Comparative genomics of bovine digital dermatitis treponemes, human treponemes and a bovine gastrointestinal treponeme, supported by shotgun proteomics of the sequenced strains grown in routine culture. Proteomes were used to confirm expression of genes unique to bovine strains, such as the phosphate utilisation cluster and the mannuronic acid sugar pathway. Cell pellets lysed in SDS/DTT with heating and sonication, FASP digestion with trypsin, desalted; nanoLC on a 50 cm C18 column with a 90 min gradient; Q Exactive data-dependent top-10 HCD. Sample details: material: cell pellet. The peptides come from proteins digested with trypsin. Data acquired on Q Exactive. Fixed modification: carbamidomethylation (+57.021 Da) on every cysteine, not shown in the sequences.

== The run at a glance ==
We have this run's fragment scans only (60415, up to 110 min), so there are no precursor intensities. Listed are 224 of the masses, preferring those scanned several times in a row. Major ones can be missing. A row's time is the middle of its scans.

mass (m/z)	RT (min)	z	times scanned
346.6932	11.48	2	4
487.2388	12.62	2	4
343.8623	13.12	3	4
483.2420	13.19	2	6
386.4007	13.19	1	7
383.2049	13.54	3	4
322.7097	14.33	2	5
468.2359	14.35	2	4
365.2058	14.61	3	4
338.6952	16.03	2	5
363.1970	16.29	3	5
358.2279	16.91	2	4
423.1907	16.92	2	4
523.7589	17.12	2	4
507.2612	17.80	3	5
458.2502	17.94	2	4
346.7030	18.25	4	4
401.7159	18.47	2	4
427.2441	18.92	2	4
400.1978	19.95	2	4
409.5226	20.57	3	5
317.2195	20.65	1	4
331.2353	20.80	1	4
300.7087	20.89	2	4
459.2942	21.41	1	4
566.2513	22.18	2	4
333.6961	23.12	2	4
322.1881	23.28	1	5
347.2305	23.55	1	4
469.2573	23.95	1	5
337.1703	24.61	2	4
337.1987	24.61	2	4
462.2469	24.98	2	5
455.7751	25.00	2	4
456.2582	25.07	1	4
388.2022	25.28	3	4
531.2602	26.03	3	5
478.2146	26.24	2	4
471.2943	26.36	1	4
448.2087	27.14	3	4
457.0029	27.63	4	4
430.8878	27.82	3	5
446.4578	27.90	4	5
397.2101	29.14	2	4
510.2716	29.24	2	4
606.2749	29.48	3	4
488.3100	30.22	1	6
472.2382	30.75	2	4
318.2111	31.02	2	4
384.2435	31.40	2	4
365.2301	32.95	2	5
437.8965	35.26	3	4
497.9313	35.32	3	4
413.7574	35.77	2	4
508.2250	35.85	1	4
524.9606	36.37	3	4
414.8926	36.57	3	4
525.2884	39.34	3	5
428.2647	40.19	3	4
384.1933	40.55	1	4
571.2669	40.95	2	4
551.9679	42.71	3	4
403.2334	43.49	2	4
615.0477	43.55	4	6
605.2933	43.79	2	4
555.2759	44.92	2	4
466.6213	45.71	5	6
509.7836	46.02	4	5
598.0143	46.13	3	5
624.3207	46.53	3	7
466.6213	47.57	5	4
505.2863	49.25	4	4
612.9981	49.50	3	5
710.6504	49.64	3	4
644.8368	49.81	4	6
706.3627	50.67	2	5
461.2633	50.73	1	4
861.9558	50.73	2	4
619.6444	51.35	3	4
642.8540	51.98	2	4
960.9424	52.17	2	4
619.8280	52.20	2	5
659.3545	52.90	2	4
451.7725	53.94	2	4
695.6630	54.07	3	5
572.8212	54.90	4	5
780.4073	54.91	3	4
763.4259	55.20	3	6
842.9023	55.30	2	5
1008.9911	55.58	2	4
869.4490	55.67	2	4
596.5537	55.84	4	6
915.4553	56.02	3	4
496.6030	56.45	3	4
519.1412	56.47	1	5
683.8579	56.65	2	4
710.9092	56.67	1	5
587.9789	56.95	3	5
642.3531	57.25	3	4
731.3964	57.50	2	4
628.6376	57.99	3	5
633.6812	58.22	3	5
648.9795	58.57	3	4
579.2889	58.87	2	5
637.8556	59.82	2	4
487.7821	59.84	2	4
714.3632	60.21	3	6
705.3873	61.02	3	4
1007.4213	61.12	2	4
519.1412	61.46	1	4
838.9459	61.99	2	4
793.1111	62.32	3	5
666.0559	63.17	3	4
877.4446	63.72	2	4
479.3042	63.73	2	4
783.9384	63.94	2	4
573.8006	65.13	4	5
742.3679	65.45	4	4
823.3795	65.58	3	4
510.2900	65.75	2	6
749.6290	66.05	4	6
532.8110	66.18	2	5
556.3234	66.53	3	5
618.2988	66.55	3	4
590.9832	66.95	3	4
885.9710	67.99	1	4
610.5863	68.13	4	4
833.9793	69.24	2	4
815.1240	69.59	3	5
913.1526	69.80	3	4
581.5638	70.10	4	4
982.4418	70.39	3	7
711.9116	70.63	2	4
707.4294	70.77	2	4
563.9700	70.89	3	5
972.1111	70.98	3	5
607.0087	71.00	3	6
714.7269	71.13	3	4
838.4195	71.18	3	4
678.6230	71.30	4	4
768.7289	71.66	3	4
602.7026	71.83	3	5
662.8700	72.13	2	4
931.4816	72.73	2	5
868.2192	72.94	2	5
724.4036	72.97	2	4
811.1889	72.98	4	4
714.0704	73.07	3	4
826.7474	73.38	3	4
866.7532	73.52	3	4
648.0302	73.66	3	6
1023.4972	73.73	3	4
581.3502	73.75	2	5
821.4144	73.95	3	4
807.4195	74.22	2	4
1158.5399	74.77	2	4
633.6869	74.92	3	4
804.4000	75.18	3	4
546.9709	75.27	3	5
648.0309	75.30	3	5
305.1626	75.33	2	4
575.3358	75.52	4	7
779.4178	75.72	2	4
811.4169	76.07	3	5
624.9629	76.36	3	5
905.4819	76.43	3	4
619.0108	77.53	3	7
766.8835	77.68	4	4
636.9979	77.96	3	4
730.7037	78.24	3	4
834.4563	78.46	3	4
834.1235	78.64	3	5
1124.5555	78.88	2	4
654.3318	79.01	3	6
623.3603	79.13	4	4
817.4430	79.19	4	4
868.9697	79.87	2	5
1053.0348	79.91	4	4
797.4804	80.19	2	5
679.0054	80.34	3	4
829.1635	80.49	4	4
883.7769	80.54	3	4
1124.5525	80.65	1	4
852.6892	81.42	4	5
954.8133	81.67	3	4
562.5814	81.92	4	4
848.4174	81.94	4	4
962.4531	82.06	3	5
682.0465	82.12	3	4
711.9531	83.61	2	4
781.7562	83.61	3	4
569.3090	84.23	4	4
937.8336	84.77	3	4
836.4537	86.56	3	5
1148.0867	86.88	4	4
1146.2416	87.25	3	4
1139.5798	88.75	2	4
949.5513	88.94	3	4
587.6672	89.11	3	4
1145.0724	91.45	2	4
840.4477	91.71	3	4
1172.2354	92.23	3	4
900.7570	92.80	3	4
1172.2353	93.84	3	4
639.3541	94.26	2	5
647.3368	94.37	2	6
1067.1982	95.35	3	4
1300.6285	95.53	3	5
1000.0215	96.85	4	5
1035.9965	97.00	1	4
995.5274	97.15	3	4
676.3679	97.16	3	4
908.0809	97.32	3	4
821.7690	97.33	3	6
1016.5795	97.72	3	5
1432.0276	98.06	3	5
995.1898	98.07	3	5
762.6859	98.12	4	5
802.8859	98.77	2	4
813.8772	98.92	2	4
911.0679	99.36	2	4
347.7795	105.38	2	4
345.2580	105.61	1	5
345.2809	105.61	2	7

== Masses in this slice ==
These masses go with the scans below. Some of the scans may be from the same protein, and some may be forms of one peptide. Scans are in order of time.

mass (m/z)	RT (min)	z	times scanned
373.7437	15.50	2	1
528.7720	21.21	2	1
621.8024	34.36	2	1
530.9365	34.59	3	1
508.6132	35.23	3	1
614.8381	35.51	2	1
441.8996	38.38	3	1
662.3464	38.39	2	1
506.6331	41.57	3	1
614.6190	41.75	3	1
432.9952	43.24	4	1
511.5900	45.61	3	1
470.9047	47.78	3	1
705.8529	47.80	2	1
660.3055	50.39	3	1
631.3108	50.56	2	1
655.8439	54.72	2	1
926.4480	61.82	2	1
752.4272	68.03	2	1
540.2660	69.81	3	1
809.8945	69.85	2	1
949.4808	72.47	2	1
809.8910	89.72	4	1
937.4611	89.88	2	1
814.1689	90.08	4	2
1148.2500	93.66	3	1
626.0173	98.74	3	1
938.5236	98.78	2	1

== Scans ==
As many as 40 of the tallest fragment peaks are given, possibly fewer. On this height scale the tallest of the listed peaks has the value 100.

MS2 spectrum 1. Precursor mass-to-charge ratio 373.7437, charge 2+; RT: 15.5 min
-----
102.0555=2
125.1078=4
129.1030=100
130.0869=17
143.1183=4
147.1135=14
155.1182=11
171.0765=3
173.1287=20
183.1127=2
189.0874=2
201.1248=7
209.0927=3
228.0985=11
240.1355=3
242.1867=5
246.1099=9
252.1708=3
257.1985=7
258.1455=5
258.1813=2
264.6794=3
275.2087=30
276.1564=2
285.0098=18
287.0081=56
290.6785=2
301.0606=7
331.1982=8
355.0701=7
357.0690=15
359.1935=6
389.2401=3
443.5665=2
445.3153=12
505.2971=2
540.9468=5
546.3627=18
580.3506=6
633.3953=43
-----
Call: LSTGIKK - very strong, 98%
Peak assignments: 129.10 is y1-H2O, 633.40 is y6, 275.21 is y2, 173.13 is a2, 546.36 is y5, 130.09 is y1-NH3, 147.11 is y1, 445.32 is y4, 228.10 is internal STG-H2O, 246.11 is internal STG, 331.20 is a4, 257.20 is y2-H2O, 201.12 is b2, 359.19 is b4, 264.68 is y5-H2O²⁺, 258.18 is y2-NH3, 183.11 is b2-H2O

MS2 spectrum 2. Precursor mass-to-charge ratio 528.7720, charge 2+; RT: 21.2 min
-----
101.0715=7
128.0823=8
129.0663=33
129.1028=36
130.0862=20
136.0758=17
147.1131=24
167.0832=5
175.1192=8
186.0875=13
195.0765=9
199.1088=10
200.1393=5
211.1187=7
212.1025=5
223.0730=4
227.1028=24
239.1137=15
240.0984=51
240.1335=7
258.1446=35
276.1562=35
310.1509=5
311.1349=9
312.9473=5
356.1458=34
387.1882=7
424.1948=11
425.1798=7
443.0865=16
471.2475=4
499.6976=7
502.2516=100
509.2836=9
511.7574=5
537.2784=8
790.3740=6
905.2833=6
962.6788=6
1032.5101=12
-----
Call: QQANIPEEK - strong, 90%
Peak assignments: 502.25 is y4, 240.10 is b2-NH3, 129.10 is y1-H2O, 258.14 is y2-H2O, 276.16 is y2, 356.15 is internal PEE, 227.10 is internal PE, 147.11 is y1, 130.09 is y1-NH3, 239.11 is b2-H2O, 186.09 is internal AN, 424.19 is b4-H2O, 199.11 is internal PE-CO, 311.13 is b3-NH3, 537.28 is b5-H2O, 101.07 is a1, 387.19 is y3-H2O, 425.18 is b4-NH3, 310.15 is b3-H2O

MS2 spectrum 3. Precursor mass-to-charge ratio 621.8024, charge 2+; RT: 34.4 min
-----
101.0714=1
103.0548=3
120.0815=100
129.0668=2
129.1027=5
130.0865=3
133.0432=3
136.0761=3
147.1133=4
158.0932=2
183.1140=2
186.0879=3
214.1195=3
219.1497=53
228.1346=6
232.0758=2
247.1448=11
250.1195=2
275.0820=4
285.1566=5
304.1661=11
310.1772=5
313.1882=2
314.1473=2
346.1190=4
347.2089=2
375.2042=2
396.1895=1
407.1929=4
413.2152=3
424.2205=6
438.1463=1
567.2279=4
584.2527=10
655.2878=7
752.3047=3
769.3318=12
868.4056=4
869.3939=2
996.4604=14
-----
Call: FVGAVNACNYK - very strong, 99%
Peak assignments: 120.08 is F immonium, 219.15 is a2, 996.46 is y9, 769.33 is y6, 304.17 is b3, 247.14 is b2, 584.25 is y4, 655.29 is y5, 424.22 is y3, 228.13 is internal VGA, 129.10 is y1-H2O, 285.16 is internal AVN, 310.18 is y2, 147.11 is y1, 275.08 is internal CN, 346.12 is internal NAC, 868.41 is y7, 567.23 is y4-NH3, 407.19 is y3-NH3, 133.04 is C(cam) immonium, 130.09 is y1-NH3, 214.12 is internal VN, 136.08 is Y immonium, 186.09 is internal NA, 752.30 is y6-NH3, 347.21 is a4, 232.08 is internal AC, 158.09 is internal NA-CO, 375.20 is b4, 129.07 is internal GA, 438.15 is internal CNY, 101.07 is internal GA-CO

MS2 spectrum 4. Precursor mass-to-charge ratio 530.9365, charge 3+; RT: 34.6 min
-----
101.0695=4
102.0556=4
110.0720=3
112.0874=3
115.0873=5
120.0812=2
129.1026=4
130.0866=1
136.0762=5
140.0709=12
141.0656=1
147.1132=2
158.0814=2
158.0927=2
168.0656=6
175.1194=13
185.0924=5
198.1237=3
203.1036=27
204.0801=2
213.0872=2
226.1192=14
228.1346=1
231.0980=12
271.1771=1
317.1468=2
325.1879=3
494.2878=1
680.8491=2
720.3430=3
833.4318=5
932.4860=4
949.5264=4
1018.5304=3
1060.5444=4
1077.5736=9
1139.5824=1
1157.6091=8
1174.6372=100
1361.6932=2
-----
Call: TEADPQVLNEYRR - very strong, 99%
Peak assignments: 1174.64 is y9, 203.10 is a2, 226.12 is internal PQ, 175.12 is y1, 231.10 is b2, 1077.57 is y8, 1157.61 is y9-NH3, 136.08 is Y immonium, 833.43 is y6-NH3, 102.06 is E immonium, 1060.54 is y8-NH3, 949.53 is y7, 932.49 is y7-NH3, 325.19 is internal PQV, 112.09 is R-NH3 immonium, 198.12 is internal PQ-CO, 720.34 is y5-NH3, 680.85 is y11²⁺, 158.09 is y1-NH3, 213.09 is b2-H2O, 228.13 is internal QV, 494.29 is y3

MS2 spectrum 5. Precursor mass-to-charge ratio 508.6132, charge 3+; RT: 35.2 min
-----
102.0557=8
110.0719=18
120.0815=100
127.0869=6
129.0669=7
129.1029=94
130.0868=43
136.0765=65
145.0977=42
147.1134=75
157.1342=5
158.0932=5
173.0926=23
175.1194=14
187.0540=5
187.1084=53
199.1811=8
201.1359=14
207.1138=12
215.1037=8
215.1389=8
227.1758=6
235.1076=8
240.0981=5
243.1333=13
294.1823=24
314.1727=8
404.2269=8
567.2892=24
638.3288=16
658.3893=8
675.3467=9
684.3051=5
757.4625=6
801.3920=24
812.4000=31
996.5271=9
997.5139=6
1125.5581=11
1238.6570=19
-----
Call: TAILEALHERENK - very strong, 99%
Peak assignments: 129.10 is y1-H2O, 147.11 is y1, 130.09 is y1-NH3, 145.10 is a2, 812.40 is y6, 173.09 is b2, 1238.66 is y10, 110.07 is H immonium, 1125.56 is y9, 996.53 is y8, 675.35 is y5, 102.06 is E immonium, 314.17 is internal LEA
Probably mixed in: DVYAYTGAR (2+), giving 175.12 is y1, 215.10 is b2, 404.23 is y4, 567.29 is y5, 638.33 is y6, 801.39 is y7

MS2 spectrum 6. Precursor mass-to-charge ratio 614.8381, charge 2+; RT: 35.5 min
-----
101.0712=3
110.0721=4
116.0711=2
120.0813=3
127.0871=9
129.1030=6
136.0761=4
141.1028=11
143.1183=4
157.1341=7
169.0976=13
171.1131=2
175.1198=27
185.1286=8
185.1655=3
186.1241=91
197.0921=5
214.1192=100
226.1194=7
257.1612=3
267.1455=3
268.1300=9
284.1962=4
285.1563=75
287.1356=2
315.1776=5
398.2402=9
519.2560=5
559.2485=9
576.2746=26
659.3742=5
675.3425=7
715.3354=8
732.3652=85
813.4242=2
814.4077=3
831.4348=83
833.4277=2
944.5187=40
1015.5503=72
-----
Call: NVAIVGVGSQER - very strong, 99%
Peak assignments: 214.12 is b2, 186.12 is a2, 732.37 is y7, 831.43 is y8, 285.16 is b3, 1015.55 is y10, 944.52 is y9, 175.12 is y1, 576.27 is y5, 559.25 is y5-NH3, 398.24 is b4, 268.13 is b3-NH3, 715.34 is y7-NH3, 185.13 is internal AI, 675.34 is y6, 157.13 is internal AI-CO, 197.09 is b2-NH3, 519.26 is y4, 143.12 is internal VA-CO, 284.20 is internal VAI, 257.16 is a3, 101.07 is Q immonium, 267.15 is b3-H2O, 814.41 is y8-NH3, 287.14 is y2-NH3, 813.42 is y8-H2O, 171.11 is internal VA

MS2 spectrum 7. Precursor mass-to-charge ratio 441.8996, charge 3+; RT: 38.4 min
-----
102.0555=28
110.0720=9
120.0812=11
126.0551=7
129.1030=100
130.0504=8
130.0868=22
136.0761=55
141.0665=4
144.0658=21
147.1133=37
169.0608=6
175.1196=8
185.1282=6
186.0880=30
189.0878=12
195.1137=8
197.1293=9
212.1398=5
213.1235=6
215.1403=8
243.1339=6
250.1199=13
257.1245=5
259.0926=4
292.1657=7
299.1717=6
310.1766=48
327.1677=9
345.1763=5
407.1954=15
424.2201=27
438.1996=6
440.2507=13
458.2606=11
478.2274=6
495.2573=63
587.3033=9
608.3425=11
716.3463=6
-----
Call: DTKIEEIANYK - very strong, 99%
Peak assignments: 129.10 is y1-H2O, 495.26 is y4, 136.08 is Y immonium, 310.18 is y2, 147.11 is y1, 186.09 is internal AN, 102.06 is E immonium, 424.22 is y3, 130.09 is y1-NH3, 407.20 is y3-NH3, 440.25 is b4-H2O, 189.09 is a2, 608.34 is y5, 458.26 is b4, 327.17 is b3-H2O, 587.30 is b5, 215.14 is internal IE-CO, 292.17 is y2-H2O, 716.35 is b6, 243.13 is internal IE, 478.23 is y4-NH3, 299.17 is internal IAN, 185.13 is internal IA, 345.18 is b3, 259.09 is internal EE

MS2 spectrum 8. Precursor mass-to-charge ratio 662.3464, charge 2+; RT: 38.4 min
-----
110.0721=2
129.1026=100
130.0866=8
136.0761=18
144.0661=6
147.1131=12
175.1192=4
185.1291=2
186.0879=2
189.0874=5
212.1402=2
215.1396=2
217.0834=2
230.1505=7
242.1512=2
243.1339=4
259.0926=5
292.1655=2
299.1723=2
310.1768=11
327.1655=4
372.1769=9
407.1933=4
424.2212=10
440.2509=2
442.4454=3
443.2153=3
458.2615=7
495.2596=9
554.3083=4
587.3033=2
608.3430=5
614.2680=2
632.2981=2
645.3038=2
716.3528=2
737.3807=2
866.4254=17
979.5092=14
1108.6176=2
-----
Same neutral mass as scan 7, at another charge and at about the same time. Recurring here: scan 7's b4, b5, b6, y1, y2, y3, y4 and y5.
Call: DTKIEEIANYK - very strong, 99%
Peak assignments: 129.10 is y1-H2O, 136.08 is Y immonium, 866.43 is y7, 979.51 is y8, 147.11 is y1, 310.18 is y2, 424.22 is y3, 372.18 is internal IEE, 495.26 is y4, 130.09 is y1-NH3, 458.26 is b4, 230.15 is internal TK, 608.34 is y5, 189.09 is a2, 259.09 is internal EE, 554.31 is y9²⁺, 243.13 is internal IE, 327.17 is b3-H2O, 407.19 is y3-NH3, 443.22 is internal EEIA, 217.08 is b2, 440.25 is b4-H2O, 215.14 is internal IE-CO, 186.09 is internal AN, 299.17 is internal IAN, 587.30 is b5, 737.38 is y6, 212.14 is internal TK-H2O, 716.35 is b6, 292.17 is y2-H2O, 185.13 is internal IA

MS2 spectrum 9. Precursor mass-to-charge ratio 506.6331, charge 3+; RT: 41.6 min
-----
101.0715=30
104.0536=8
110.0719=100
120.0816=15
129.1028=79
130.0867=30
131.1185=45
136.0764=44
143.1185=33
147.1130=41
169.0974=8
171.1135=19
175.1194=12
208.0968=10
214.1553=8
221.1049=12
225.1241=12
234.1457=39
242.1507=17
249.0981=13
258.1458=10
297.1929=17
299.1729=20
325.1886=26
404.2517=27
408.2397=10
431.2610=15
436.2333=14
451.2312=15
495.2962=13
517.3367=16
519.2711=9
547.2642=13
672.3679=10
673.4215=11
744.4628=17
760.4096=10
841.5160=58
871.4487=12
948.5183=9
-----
Call: IQGLQHPAGVIGLSK - very strong, 99%
Peak assignments: 110.07 is H immonium, 129.10 is y1-H2O, 841.52 is y9, 147.11 is y1, 234.15 is y2, 143.12 is internal GL-CO, 101.07 is Q immonium, 130.09 is y1-NH3, 404.25 is y4, 325.19 is internal PAGV, 299.17 is b3, 171.11 is internal GL, 242.15 is b2, 744.46 is y8, 517.34 is y5, 436.23 is internal GLQH, 495.30 is internal PAGVIG, 225.12 is b2-NH3, 673.42 is y7, 258.15 is internal GLS, 169.10 is internal PA, 214.16 is a2

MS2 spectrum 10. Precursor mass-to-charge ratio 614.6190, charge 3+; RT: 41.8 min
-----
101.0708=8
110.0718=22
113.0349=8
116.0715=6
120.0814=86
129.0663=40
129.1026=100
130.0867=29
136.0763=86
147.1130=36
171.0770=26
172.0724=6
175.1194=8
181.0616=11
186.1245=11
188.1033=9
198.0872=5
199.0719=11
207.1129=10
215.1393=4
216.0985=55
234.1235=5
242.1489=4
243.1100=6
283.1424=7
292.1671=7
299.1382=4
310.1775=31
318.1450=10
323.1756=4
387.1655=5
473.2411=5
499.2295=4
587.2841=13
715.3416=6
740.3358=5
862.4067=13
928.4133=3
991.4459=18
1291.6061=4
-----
Call: TNFSTDGKEFQNYYK - very strong, 99%
Peak assignments: 129.10 is y1-H2O, 120.08 is F immonium, 136.08 is Y immonium, 216.10 is b2, 147.11 is y1, 310.18 is y2, 130.09 is y1-NH3, 991.45 is y7, 587.28 is y4, 862.41 is y6, 199.07 is b2-NH3, 186.12 is internal GK, 188.10 is a2, 101.07 is Q immonium, 292.17 is y2-H2O, 243.11 is internal QN, 715.34 is y5, 198.09 is b2-H2O, 473.24 is y3, 740.34 is y12²⁺, 1291.61 is y10

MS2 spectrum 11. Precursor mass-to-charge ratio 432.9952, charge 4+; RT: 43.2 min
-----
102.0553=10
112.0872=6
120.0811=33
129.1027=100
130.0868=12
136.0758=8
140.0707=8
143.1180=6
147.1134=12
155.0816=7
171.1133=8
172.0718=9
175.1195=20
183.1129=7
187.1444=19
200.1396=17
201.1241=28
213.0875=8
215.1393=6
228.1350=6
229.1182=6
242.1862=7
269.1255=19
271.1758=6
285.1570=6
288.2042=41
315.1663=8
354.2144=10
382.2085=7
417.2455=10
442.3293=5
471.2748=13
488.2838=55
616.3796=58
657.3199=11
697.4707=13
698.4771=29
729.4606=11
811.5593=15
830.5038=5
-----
Call: AKDLNDIETLKAEIR - very strong, 99%
Peak assignments: 616.38 is y5, 488.28 is y4, 288.20 is y2, 175.12 is y1, 200.14 is b2, 471.27 is y8-H2O²⁺, 729.46 is y6, 657.32 is b6, 417.25 is y3, 102.06 is E immonium, 315.17 is b3, 183.11 is b2-NH3, 271.18 is y2-NH3, 112.09 is R-NH3 immonium, 830.50 is y7

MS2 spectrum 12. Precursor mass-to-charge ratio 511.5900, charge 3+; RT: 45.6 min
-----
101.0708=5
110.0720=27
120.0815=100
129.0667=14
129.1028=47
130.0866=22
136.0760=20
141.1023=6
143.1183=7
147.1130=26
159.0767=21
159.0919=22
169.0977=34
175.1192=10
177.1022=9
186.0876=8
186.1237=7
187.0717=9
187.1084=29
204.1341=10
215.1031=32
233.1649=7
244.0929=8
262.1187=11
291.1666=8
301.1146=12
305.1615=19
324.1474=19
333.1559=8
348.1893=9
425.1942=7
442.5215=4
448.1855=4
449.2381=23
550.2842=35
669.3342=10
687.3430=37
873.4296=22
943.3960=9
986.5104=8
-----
Call: VDAGGFIWHTTGSGK - very strong, 99%
Peak assignments: 120.08 is F immonium, 129.10 is y1-H2O, 687.34 is y7, 550.28 is y6, 215.10 is b2, 187.11 is a2, 110.07 is H immonium, 147.11 is y1, 449.24 is y5, 873.43 is y8, 159.09 is W immonium, 130.09 is y1-NH3, 159.08 is internal TG, 324.15 is internal WH, 129.07 is internal AG, 301.11 is internal DAGG, 262.12 is internal GGF, 204.13 is y2, 669.33 is y7-H2O, 348.19 is y4, 187.07 is internal DA, 244.09 is internal DAG, 986.51 is y9, 186.09 is internal AGG, 333.16 is internal AGGF, 291.17 is y3, 425.19 is internal WHT, 186.12 is y2-H2O, 101.07 is internal AG-CO

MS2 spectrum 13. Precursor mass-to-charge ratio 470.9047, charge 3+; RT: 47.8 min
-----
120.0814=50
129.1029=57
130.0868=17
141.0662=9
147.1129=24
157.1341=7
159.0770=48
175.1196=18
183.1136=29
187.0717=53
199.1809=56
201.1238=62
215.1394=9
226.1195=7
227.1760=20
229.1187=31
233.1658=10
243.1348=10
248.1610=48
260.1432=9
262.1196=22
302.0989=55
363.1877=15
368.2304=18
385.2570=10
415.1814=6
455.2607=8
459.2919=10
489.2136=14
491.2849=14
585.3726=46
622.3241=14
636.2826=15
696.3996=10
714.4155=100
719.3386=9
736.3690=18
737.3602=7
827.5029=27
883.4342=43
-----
Call: LDADIFNMKDTK - very strong, 99%
Peak assignments: 201.12 is a2, 129.10 is y1-H2O, 302.10 is internal DAD, 120.08 is F immonium, 248.16 is y2, 883.43 is y7, 229.12 is b2, 147.11 is y1, 736.37 is y6, 130.09 is y1-NH3, 363.19 is y3, 622.32 is y5, 491.28 is y4, 489.21 is internal NMKD, 719.34 is y6-NH3, 415.18 is b4
Probably mixed in: ILEISPIR (2+), giving 175.12 is y1, 227.18 is b2, 385.26 is y3, 585.37 is y5, 714.42 is y6, 827.50 is y7

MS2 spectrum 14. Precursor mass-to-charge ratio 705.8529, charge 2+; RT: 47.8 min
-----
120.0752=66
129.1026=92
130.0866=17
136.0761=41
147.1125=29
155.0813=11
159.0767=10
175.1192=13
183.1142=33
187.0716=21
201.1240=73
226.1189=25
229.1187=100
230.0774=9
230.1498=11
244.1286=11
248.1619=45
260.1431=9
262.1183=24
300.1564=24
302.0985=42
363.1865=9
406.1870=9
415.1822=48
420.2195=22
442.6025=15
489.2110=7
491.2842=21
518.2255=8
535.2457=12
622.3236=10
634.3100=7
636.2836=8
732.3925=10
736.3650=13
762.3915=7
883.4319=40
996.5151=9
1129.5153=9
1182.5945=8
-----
The same neutral mass as scan 13, in a different charge state and at about the same time. The peaks in common include that scan's b4, y1, y2, y3, y4, y5, y6 and y7.
Call: LDADIFNMKDTK - very strong, 99%
Peak assignments: 229.12 is b2, 129.10 is y1-H2O, 201.12 is a2, 415.18 is b4, 248.16 is y2, 302.10 is internal DAD, 883.43 is y7, 147.11 is y1, 300.16 is b3, 262.12 is internal FN, 187.07 is internal DA, 491.28 is y4, 130.09 is y1-NH3, 736.37 is y6, 230.15 is y2-H2O, 244.13 is internal KD, 159.08 is internal DA-CO, 622.32 is y5, 363.19 is y3, 260.14 is internal MK, 996.52 is y8, 1182.59 is y10, 489.21 is internal NMKD

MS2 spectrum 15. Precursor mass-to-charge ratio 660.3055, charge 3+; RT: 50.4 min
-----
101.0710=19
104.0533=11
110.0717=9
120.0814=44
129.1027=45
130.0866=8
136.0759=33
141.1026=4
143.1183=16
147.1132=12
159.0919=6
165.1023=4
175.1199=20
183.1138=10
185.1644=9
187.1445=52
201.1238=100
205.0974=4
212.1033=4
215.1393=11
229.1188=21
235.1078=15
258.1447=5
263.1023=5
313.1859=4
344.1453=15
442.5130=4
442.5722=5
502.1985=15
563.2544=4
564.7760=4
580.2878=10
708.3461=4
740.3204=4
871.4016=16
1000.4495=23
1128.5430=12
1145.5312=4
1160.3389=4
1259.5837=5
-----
Call: DLDFQTMKEYQNYQR - very strong, 99%
Peak assignments: 201.12 is a2, 120.08 is F immonium, 136.08 is Y immonium, 1000.45 is y7, 229.12 is b2, 175.12 is y1, 101.07 is Q immonium, 871.40 is y6, 344.15 is b3, 235.11 is internal DF-CO, 1128.54 is y8, 104.05 is M immonium, 580.29 is y4, 263.10 is internal DF, 1259.58 is y9, 258.14 is internal KE, 708.35 is y5, 563.25 is y4-NH3, 564.78 is y8²⁺

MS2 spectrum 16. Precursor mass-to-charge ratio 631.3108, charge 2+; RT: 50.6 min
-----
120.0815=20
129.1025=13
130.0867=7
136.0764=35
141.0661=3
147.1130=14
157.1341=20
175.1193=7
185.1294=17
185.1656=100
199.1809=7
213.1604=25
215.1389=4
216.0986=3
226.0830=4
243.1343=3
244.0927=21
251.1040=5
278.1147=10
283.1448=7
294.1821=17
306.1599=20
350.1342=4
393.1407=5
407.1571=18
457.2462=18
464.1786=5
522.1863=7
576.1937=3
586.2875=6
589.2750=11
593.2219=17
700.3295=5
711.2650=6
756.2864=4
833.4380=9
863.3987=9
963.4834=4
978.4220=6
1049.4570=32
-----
Call: VIADYNEYFK - very strong, 99%
Peak assignments: 185.17 is a2, 136.08 is Y immonium, 1049.46 is y8, 213.16 is b2, 244.09 is internal NE, 157.13 is internal IA-CO, 120.08 is F immonium, 407.16 is internal YNE, 457.25 is y3, 294.18 is y2, 185.13 is internal IA, 147.11 is y1, 129.10 is y1-H2O, 278.11 is internal YN, 863.40 is y6, 130.09 is y1-NH3, 522.19 is internal DYNE, 978.42 is y7, 586.29 is y4, 700.33 is y5, 393.14 is internal DYN, 464.18 is internal ADYN, 226.08 is internal NE-H2O, 350.13 is internal ADY, 216.10 is internal NE-CO

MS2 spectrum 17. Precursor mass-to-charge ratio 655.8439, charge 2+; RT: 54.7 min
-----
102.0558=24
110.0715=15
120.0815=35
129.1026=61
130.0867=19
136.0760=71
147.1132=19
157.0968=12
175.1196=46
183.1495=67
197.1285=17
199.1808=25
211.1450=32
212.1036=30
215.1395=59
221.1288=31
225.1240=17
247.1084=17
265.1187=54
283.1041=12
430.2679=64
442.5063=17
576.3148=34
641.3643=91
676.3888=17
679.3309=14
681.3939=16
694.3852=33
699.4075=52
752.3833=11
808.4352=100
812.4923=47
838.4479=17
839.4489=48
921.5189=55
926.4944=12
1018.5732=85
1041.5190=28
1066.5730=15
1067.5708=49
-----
Call: EYPLNTSFALR - strong, 90%
Peak assignments: 808.44 is y7, 1018.57 is y9, 136.08 is Y immonium, 921.52 is y8, 265.12 is a2, 175.12 is y1, 120.08 is F immonium, 576.31 is y5-NH3, 694.39 is y6, 102.06 is a1
Probably mixed in: KAGIESIIIDGVEPNPSVK (3+), giving 147.11 is y1, 430.27 is y4, 641.36 is y6, 699.41 is b7, 812.49 is b8, 926.49 is y9, 1041.52 is y10

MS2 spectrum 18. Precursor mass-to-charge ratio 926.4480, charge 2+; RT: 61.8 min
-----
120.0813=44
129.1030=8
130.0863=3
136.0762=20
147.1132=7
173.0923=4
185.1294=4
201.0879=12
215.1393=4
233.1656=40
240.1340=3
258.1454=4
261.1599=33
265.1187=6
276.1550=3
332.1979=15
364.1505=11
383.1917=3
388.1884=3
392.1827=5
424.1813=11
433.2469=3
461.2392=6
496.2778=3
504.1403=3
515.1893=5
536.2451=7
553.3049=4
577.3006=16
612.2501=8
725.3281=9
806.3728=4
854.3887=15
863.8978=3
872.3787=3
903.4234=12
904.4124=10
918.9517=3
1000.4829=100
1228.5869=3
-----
Call: FLAEYLDPPNDGMIEK - very strong, 99%
Peak assignments: 1000.48 is y9, 120.08 is F immonium, 233.17 is a2, 261.16 is b2, 136.08 is Y immonium, 577.30 is y5, 332.20 is b3, 903.42 is y8, 201.09 is internal AE, 424.18 is internal DPPN, 364.15 is internal AEY, 129.10 is y1-H2O, 147.11 is y1, 461.24 is b4, 392.18 is internal YLD, 515.19 is internal PNDGM, 173.09 is internal AE-CO, 185.13 is internal LA, 806.37 is y7, 258.15 is y2-H2O, 433.25 is a4, 276.16 is y2, 1228.59 is y11, 130.09 is y1-NH3

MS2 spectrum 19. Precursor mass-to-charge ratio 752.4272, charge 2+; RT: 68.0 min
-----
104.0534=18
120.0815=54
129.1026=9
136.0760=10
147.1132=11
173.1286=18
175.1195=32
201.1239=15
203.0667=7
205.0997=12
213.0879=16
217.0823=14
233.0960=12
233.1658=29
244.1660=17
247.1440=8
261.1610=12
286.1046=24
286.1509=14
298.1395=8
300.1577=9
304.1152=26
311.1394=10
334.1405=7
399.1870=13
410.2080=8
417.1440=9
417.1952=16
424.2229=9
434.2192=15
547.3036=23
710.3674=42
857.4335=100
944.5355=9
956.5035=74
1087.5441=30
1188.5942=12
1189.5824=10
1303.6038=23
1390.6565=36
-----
Call: LFGELLQSENILK - strong, 90%
Peak assignments: 120.08 is F immonium, 233.17 is a2, 261.16 is b2, 147.11 is y1, 129.10 is y1-H2O, 944.54 is y8
Probably mixed in: ISDTMVFYLMQR (2+), giving 175.12 is y1, 201.12 is b2, 417.20 is b4, 434.22 is y3, 547.30 is y4, 710.37 is y5, 857.43 is y6, 956.50 is y7, 1087.54 is y8, 1188.59 is y9, 1390.66 is y11

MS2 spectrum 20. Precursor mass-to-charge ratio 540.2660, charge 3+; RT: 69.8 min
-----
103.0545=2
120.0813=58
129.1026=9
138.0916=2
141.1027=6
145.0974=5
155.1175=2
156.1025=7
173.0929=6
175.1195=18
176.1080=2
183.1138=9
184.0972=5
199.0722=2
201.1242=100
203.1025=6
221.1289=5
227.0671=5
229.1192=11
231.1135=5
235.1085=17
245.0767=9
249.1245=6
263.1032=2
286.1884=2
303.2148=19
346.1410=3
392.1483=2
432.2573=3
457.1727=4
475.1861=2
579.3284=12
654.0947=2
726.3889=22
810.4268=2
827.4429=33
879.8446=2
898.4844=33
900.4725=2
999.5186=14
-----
Call: DLEDFTATFFEKR - very strong, 99%
Peak assignments: 201.12 is a2, 120.08 is F immonium, 827.44 is y6, 898.48 is y7, 726.39 is y5, 303.21 is y2, 175.12 is y1, 235.11 is internal DF-CO, 579.33 is y4, 229.12 is b2, 245.08 is internal ED, 249.12 is internal FT, 173.09 is internal TA, 145.10 is internal TA-CO, 221.13 is internal FT-CO, 231.11 is internal FT-H2O, 227.07 is internal ED-H2O, 432.26 is y3, 263.10 is internal DF, 286.19 is y2-NH3, 392.15 is internal EDF

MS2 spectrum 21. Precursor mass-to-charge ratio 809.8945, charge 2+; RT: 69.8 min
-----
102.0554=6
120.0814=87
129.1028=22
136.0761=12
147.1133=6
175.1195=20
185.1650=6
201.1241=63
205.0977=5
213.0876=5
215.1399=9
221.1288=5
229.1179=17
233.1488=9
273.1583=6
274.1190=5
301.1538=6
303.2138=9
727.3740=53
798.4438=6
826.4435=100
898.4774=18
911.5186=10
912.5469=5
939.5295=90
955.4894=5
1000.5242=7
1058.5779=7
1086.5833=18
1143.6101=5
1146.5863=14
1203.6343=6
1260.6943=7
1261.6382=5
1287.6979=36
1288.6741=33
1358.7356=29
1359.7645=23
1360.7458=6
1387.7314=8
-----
The same neutral mass as scan 20, at another charge and at about the same time. The peaks in common include scan 20's b2, y1, y2 and y7.
Call: DLEDFTATFFEKR - very strong, 99%
Peak assignments: 120.08 is F immonium, 201.12 is a2, 175.12 is y1, 898.48 is y7, 229.12 is b2, 1146.59 is y9, 303.21 is y2, 102.06 is E immonium, 1261.64 is y10

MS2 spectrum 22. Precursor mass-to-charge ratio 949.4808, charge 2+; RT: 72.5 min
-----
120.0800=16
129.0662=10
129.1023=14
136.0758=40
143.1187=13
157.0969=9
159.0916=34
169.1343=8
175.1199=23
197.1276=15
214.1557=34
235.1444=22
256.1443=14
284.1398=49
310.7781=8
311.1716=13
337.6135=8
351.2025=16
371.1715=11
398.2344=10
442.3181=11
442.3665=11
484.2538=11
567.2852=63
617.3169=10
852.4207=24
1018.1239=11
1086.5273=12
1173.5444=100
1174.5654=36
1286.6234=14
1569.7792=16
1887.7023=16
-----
Call: QISPWISSFGIDSASFR - strong, 90%
Peak assignments: 1173.54 is y11, 567.29 is y5, 284.14 is internal PW, 159.09 is W immonium, 214.16 is a2, 852.42 is y8, 175.12 is y1, 1569.78 is y14, 120.08 is F immonium, 1286.62 is y12, 256.14 is internal PW-CO, 311.17 is b3-H2O, 1086.53 is y10, 371.17 is internal SPW, 484.25 is internal ISPW

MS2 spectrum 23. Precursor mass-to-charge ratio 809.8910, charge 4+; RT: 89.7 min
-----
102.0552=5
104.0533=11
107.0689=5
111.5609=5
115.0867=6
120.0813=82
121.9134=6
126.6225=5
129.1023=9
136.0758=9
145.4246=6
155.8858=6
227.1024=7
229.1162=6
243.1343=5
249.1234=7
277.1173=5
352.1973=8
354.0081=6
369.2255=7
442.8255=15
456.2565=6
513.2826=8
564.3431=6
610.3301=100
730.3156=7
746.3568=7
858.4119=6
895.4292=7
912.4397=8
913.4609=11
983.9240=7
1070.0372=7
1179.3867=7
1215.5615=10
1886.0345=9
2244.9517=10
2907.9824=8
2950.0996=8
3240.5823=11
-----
Call: VGLESEDKDELFEEMVDLFVSNTPGSPPR - strong, 90%
Peak assignments: 610.33 is y6, 120.08 is F immonium, 104.05 is M immonium, 1215.56 is b11, 129.10 is a2, 912.44 is y9, 513.28 is y5, 352.20 is y3-NH3, 895.43 is y9-NH3, 746.36 is b13²⁺, 249.12 is internal FE-CO, 369.23 is y3, 730.32 is b7, 858.41 is b8, 229.12 is internal DL, 456.26 is y4, 102.06 is E immonium, 277.12 is internal FE, 243.13 is internal LE

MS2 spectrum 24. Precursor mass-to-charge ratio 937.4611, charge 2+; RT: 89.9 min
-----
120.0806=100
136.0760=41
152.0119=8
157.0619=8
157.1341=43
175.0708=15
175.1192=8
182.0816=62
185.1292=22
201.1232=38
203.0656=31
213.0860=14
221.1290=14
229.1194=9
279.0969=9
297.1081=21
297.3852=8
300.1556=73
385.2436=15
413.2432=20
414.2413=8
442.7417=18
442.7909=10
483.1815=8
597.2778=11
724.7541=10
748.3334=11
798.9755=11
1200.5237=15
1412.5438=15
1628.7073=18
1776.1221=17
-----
Call: AIDIINSLSDSIFTSDY - strong, 90%
Peak assignments: 120.08 is F immonium, 300.16 is b3, 182.08 is y1, 157.13 is a2, 136.08 is Y immonium, 201.12 is internal SL, 203.07 is internal SD, 185.13 is b2, 297.11 is y2, 413.24 is b4, 385.24 is a4, 175.07 is internal SD-CO, 279.10 is y2-H2O, 229.12 is internal ID

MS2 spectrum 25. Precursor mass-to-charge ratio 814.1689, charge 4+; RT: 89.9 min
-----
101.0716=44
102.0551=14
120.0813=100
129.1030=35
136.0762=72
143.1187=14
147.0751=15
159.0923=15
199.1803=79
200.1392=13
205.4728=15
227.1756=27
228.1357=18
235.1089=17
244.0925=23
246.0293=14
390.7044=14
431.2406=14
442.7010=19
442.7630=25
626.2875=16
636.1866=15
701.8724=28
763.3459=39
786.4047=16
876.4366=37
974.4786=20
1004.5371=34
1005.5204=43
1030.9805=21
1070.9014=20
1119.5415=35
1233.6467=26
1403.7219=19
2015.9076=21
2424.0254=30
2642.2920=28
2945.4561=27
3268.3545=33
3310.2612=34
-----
Call: ILENYSFVQVLTEEADGIIDKLHNSSYR - strong, 90%
Peak assignments: 120.08 is F immonium, 199.18 is a2, 136.08 is Y immonium, 101.07 is Q immonium, 763.35 is y6, 876.44 is y7, 1119.54 is y9, 1004.54 is y8, 701.87 is y12²⁺, 227.18 is b2, 244.09 is internal EN, 974.48 is y17²⁺, 228.14 is internal VQ, 235.11 is internal SF, 626.29 is y5, 786.40 is y14-NH3²⁺, 102.06 is E immonium, 200.14 is internal VQ-CO

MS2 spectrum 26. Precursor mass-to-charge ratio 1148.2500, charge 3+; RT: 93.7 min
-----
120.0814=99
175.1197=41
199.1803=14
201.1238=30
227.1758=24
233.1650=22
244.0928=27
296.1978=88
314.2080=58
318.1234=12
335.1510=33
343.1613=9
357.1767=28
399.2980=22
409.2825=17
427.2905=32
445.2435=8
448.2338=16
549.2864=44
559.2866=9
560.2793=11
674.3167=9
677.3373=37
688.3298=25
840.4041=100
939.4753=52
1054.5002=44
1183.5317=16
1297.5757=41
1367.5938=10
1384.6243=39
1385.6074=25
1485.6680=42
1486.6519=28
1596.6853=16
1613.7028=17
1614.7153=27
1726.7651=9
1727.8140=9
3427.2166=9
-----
Call: LSLLLNDPSFLNELFIQTSNEDVYQTLCR - very strong, 99%
Peak assignments: 840.40 is y6, 120.08 is F immonium, 296.20 is b3-H2O, 314.21 is b3, 939.48 is y7, 549.29 is y4, 1054.50 is y8, 1485.67 is y12, 175.12 is y1, 1297.58 is y10, 1384.62 is y11, 677.34 is y5, 335.15 is y2, 427.29 is b4, 201.12 is b2, 357.18 is internal LNE, 1614.72 is y13 iso1, 244.09 is internal NE, 688.33 is internal PSFLNE, 227.18 is internal LL, 399.30 is a4, 1613.70 is y13, 409.28 is b4-H2O, 1183.53 is y9, 1596.69 is y13-NH3, 448.23 is y3, 199.18 is internal LL-CO, 318.12 is y2-NH3, 1367.59 is y11-NH3, 343.16 is internal LND, 559.29 is internal PSFLN, 445.24 is internal PSFL

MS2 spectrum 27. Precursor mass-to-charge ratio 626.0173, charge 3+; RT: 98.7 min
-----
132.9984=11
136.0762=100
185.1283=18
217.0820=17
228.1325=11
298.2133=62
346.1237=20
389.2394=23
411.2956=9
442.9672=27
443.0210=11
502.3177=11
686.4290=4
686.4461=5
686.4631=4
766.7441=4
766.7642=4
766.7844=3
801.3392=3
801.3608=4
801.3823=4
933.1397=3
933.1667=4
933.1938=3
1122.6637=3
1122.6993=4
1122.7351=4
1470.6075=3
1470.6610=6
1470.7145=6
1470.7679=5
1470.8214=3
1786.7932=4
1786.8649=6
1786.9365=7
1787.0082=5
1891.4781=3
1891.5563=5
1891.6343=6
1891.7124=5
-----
Call: TDEINLDYILALILEK - strong, 90%
Peak assignments: 136.08 is Y immonium, 298.21 is internal ILA, 389.24 is y3, 346.12 is b3, 185.13 is internal LA, 217.08 is b2, 228.13 is internal IN, 502.32 is y4, 411.30 is internal ILAL, 1470.77 is b13-NH3, 686.45 is y6, 801.36 is b7

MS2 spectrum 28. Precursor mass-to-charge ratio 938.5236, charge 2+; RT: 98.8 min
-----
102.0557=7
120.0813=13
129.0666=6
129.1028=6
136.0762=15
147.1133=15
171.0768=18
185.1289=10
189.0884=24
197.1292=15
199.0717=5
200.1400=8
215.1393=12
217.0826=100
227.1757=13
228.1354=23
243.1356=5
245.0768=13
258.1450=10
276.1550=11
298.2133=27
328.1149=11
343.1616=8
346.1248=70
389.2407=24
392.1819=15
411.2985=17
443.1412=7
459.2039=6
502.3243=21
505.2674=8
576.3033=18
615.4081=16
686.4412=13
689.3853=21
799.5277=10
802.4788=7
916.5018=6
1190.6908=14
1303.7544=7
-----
Same neutral mass as scan 27, at another charge and at about the same time. Recurring here: scan 27's b2, b3, y3, y4 and y6.
Call: TDEINLDYILALILEK - very strong, 99%
Peak assignments: 217.08 is b2, 346.12 is b3, 298.21 is internal ILA, 189.09 is a2, 389.24 is y3, 228.14 is internal IN, 502.32 is y4, 411.30 is internal ILAL, 615.41 is y5, 147.11 is y1, 136.08 is Y immonium, 392.18 is internal LDY, 1190.69 is y10, 686.44 is y6, 245.08 is internal DE, 227.18 is internal IL, 215.14 is internal EI-CO, 276.16 is y2, 328.11 is b3-H2O, 799.53 is y7, 185.13 is internal LA, 258.15 is y2-H2O, 343.16 is internal NLD, 505.27 is internal LDYI, 200.14 is internal IN-CO, 102.06 is E immonium, 129.10 is y1-H2O, 459.20 is b4, 243.14 is internal EI, 199.07 is b2-H2O

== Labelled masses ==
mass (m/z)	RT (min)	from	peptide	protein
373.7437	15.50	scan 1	LSTGIKK	fruA
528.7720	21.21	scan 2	QQANIPEEK	Type I restriction enzyme endonuclease subunit (A0AAE6IVN0)
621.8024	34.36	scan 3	FVGAVNACNYK	Flavodoxin (A0A0B7GVF8)
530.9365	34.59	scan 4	TEADPQVLNEYRR	RNA-binding protein (A0A0B7GU21)
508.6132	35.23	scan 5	TAILEALHERENK	fruA
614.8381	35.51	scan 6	NVAIVGVGSQER	Flavodoxin (A0A0B7GVF8)
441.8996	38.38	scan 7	DTKIEEIANYK	Flavodoxin (A0A0B7GVF8)
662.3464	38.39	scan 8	DTKIEEIANYK	Flavodoxin (A0A0B7GVF8)
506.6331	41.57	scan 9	IQGLQHPAGVIGLSK	fruA
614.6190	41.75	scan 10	TNFSTDGKEFQNYYK	Type I restriction enzyme endonuclease subunit (A0AAE6IVN0)
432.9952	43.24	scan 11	AKDLNDIETLKAEIR	Type I restriction enzyme endonuclease subunit (A0AAE6IVN0)
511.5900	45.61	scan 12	VDAGGFIWHTTGSGK	Type I restriction enzyme endonuclease subunit (A0AAE6IVN0)
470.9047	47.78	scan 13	LDADIFNMKDTK	Flavodoxin (A0A0B7GVF8)
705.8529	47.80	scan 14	LDADIFNMKDTK	Flavodoxin (A0A0B7GVF8)
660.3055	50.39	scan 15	DLDFQTMKEYQNYQR	Type I restriction enzyme endonuclease subunit (A0AAE6IVN0)
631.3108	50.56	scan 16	VIADYNEYFK	Type I restriction enzyme endonuclease subunit (A0AAE6IVN0)
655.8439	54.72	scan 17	EYPLNTSFALR	Tetratricopeptide repeat protein (A0AAE6M823)
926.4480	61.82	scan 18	FLAEYLDPPNDGMIEK	Type I restriction enzyme endonuclease subunit (A0AAE6IVN0)
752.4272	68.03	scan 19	LFGELLQSENILK	Type I restriction enzyme endonuclease subunit (A0AAE6IVN0)
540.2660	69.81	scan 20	DLEDFTATFFEKR	Type I restriction enzyme endonuclease subunit (A0AAE6IVN0)
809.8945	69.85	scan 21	DLEDFTATFFEKR	Type I restriction enzyme endonuclease subunit (A0AAE6IVN0)
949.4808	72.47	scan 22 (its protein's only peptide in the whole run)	QISPWISSFGIDSASFR	LPS-assembly protein LptD (A0AAE6IWV9) (rests on one peptide)
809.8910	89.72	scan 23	VGLESEDKDELFEEMVDLFVSNTPGSPPR	fruA
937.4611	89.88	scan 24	AIDIINSLSDSIFTSDY	Tetratricopeptide repeat protein (A0AAE6M823)
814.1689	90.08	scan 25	ILENYSFVQVLTEEADGIIDKLHNSSYR	RNA-binding protein (A0A0B7GU21)
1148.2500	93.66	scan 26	LSLLLNDPSFLNELFIQTSNEDVYQTLCR	fruA
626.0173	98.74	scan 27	TDEINLDYILALILEK	Type I restriction enzyme endonuclease subunit (A0AAE6IVN0)
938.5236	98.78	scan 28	TDEINLDYILALILEK	Type I restriction enzyme endonuclease subunit (A0AAE6IVN0)

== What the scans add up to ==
- Scans 1, 5, 9, 23 and 26: 5 peptides of PTS sugar transporter subunit IIA (fruA, A0A0B7GQS5, Treponema phagedenis). These scans cover residues 14-62, 71-85 and 121-149 of its 158 residues.
- Scans 2, 10, 11, 12, 15, 16, 18, 19, 20, 21, 27 and 28: 10 peptides of Type I restriction enzyme endonuclease subunit (FUT82_15315, A0AAE6IVN0, Treponema phagedenis). These scans cover residues 89-104, 246-258, 306-320, 348-362, 572-580, 623-647, 789-801 and 861-891 of its 1009 residues.
- Scans 3, 6, 7, 8, 13 and 14: 4 peptides of Flavodoxin (FUT82_06030, A0A0B7GVF8, Treponema phagedenis). These scans cover residues 26-45, 79-90 and 113-123 of its 165 residues.
- Scans 4 and 25: 2 peptides of RNA-binding protein (FUT82_05415, A0A0B7GU21, Treponema phagedenis). These scans cover residues 26-38 and 135-162 of its 185 residues.
- Scans 17 and 24: 2 peptides of Tetratricopeptide repeat protein (FUT82_07785, A0AAE6M823, Treponema phagedenis). These scans cover residues 703-713 and 1218-1234 of its 1234 residues.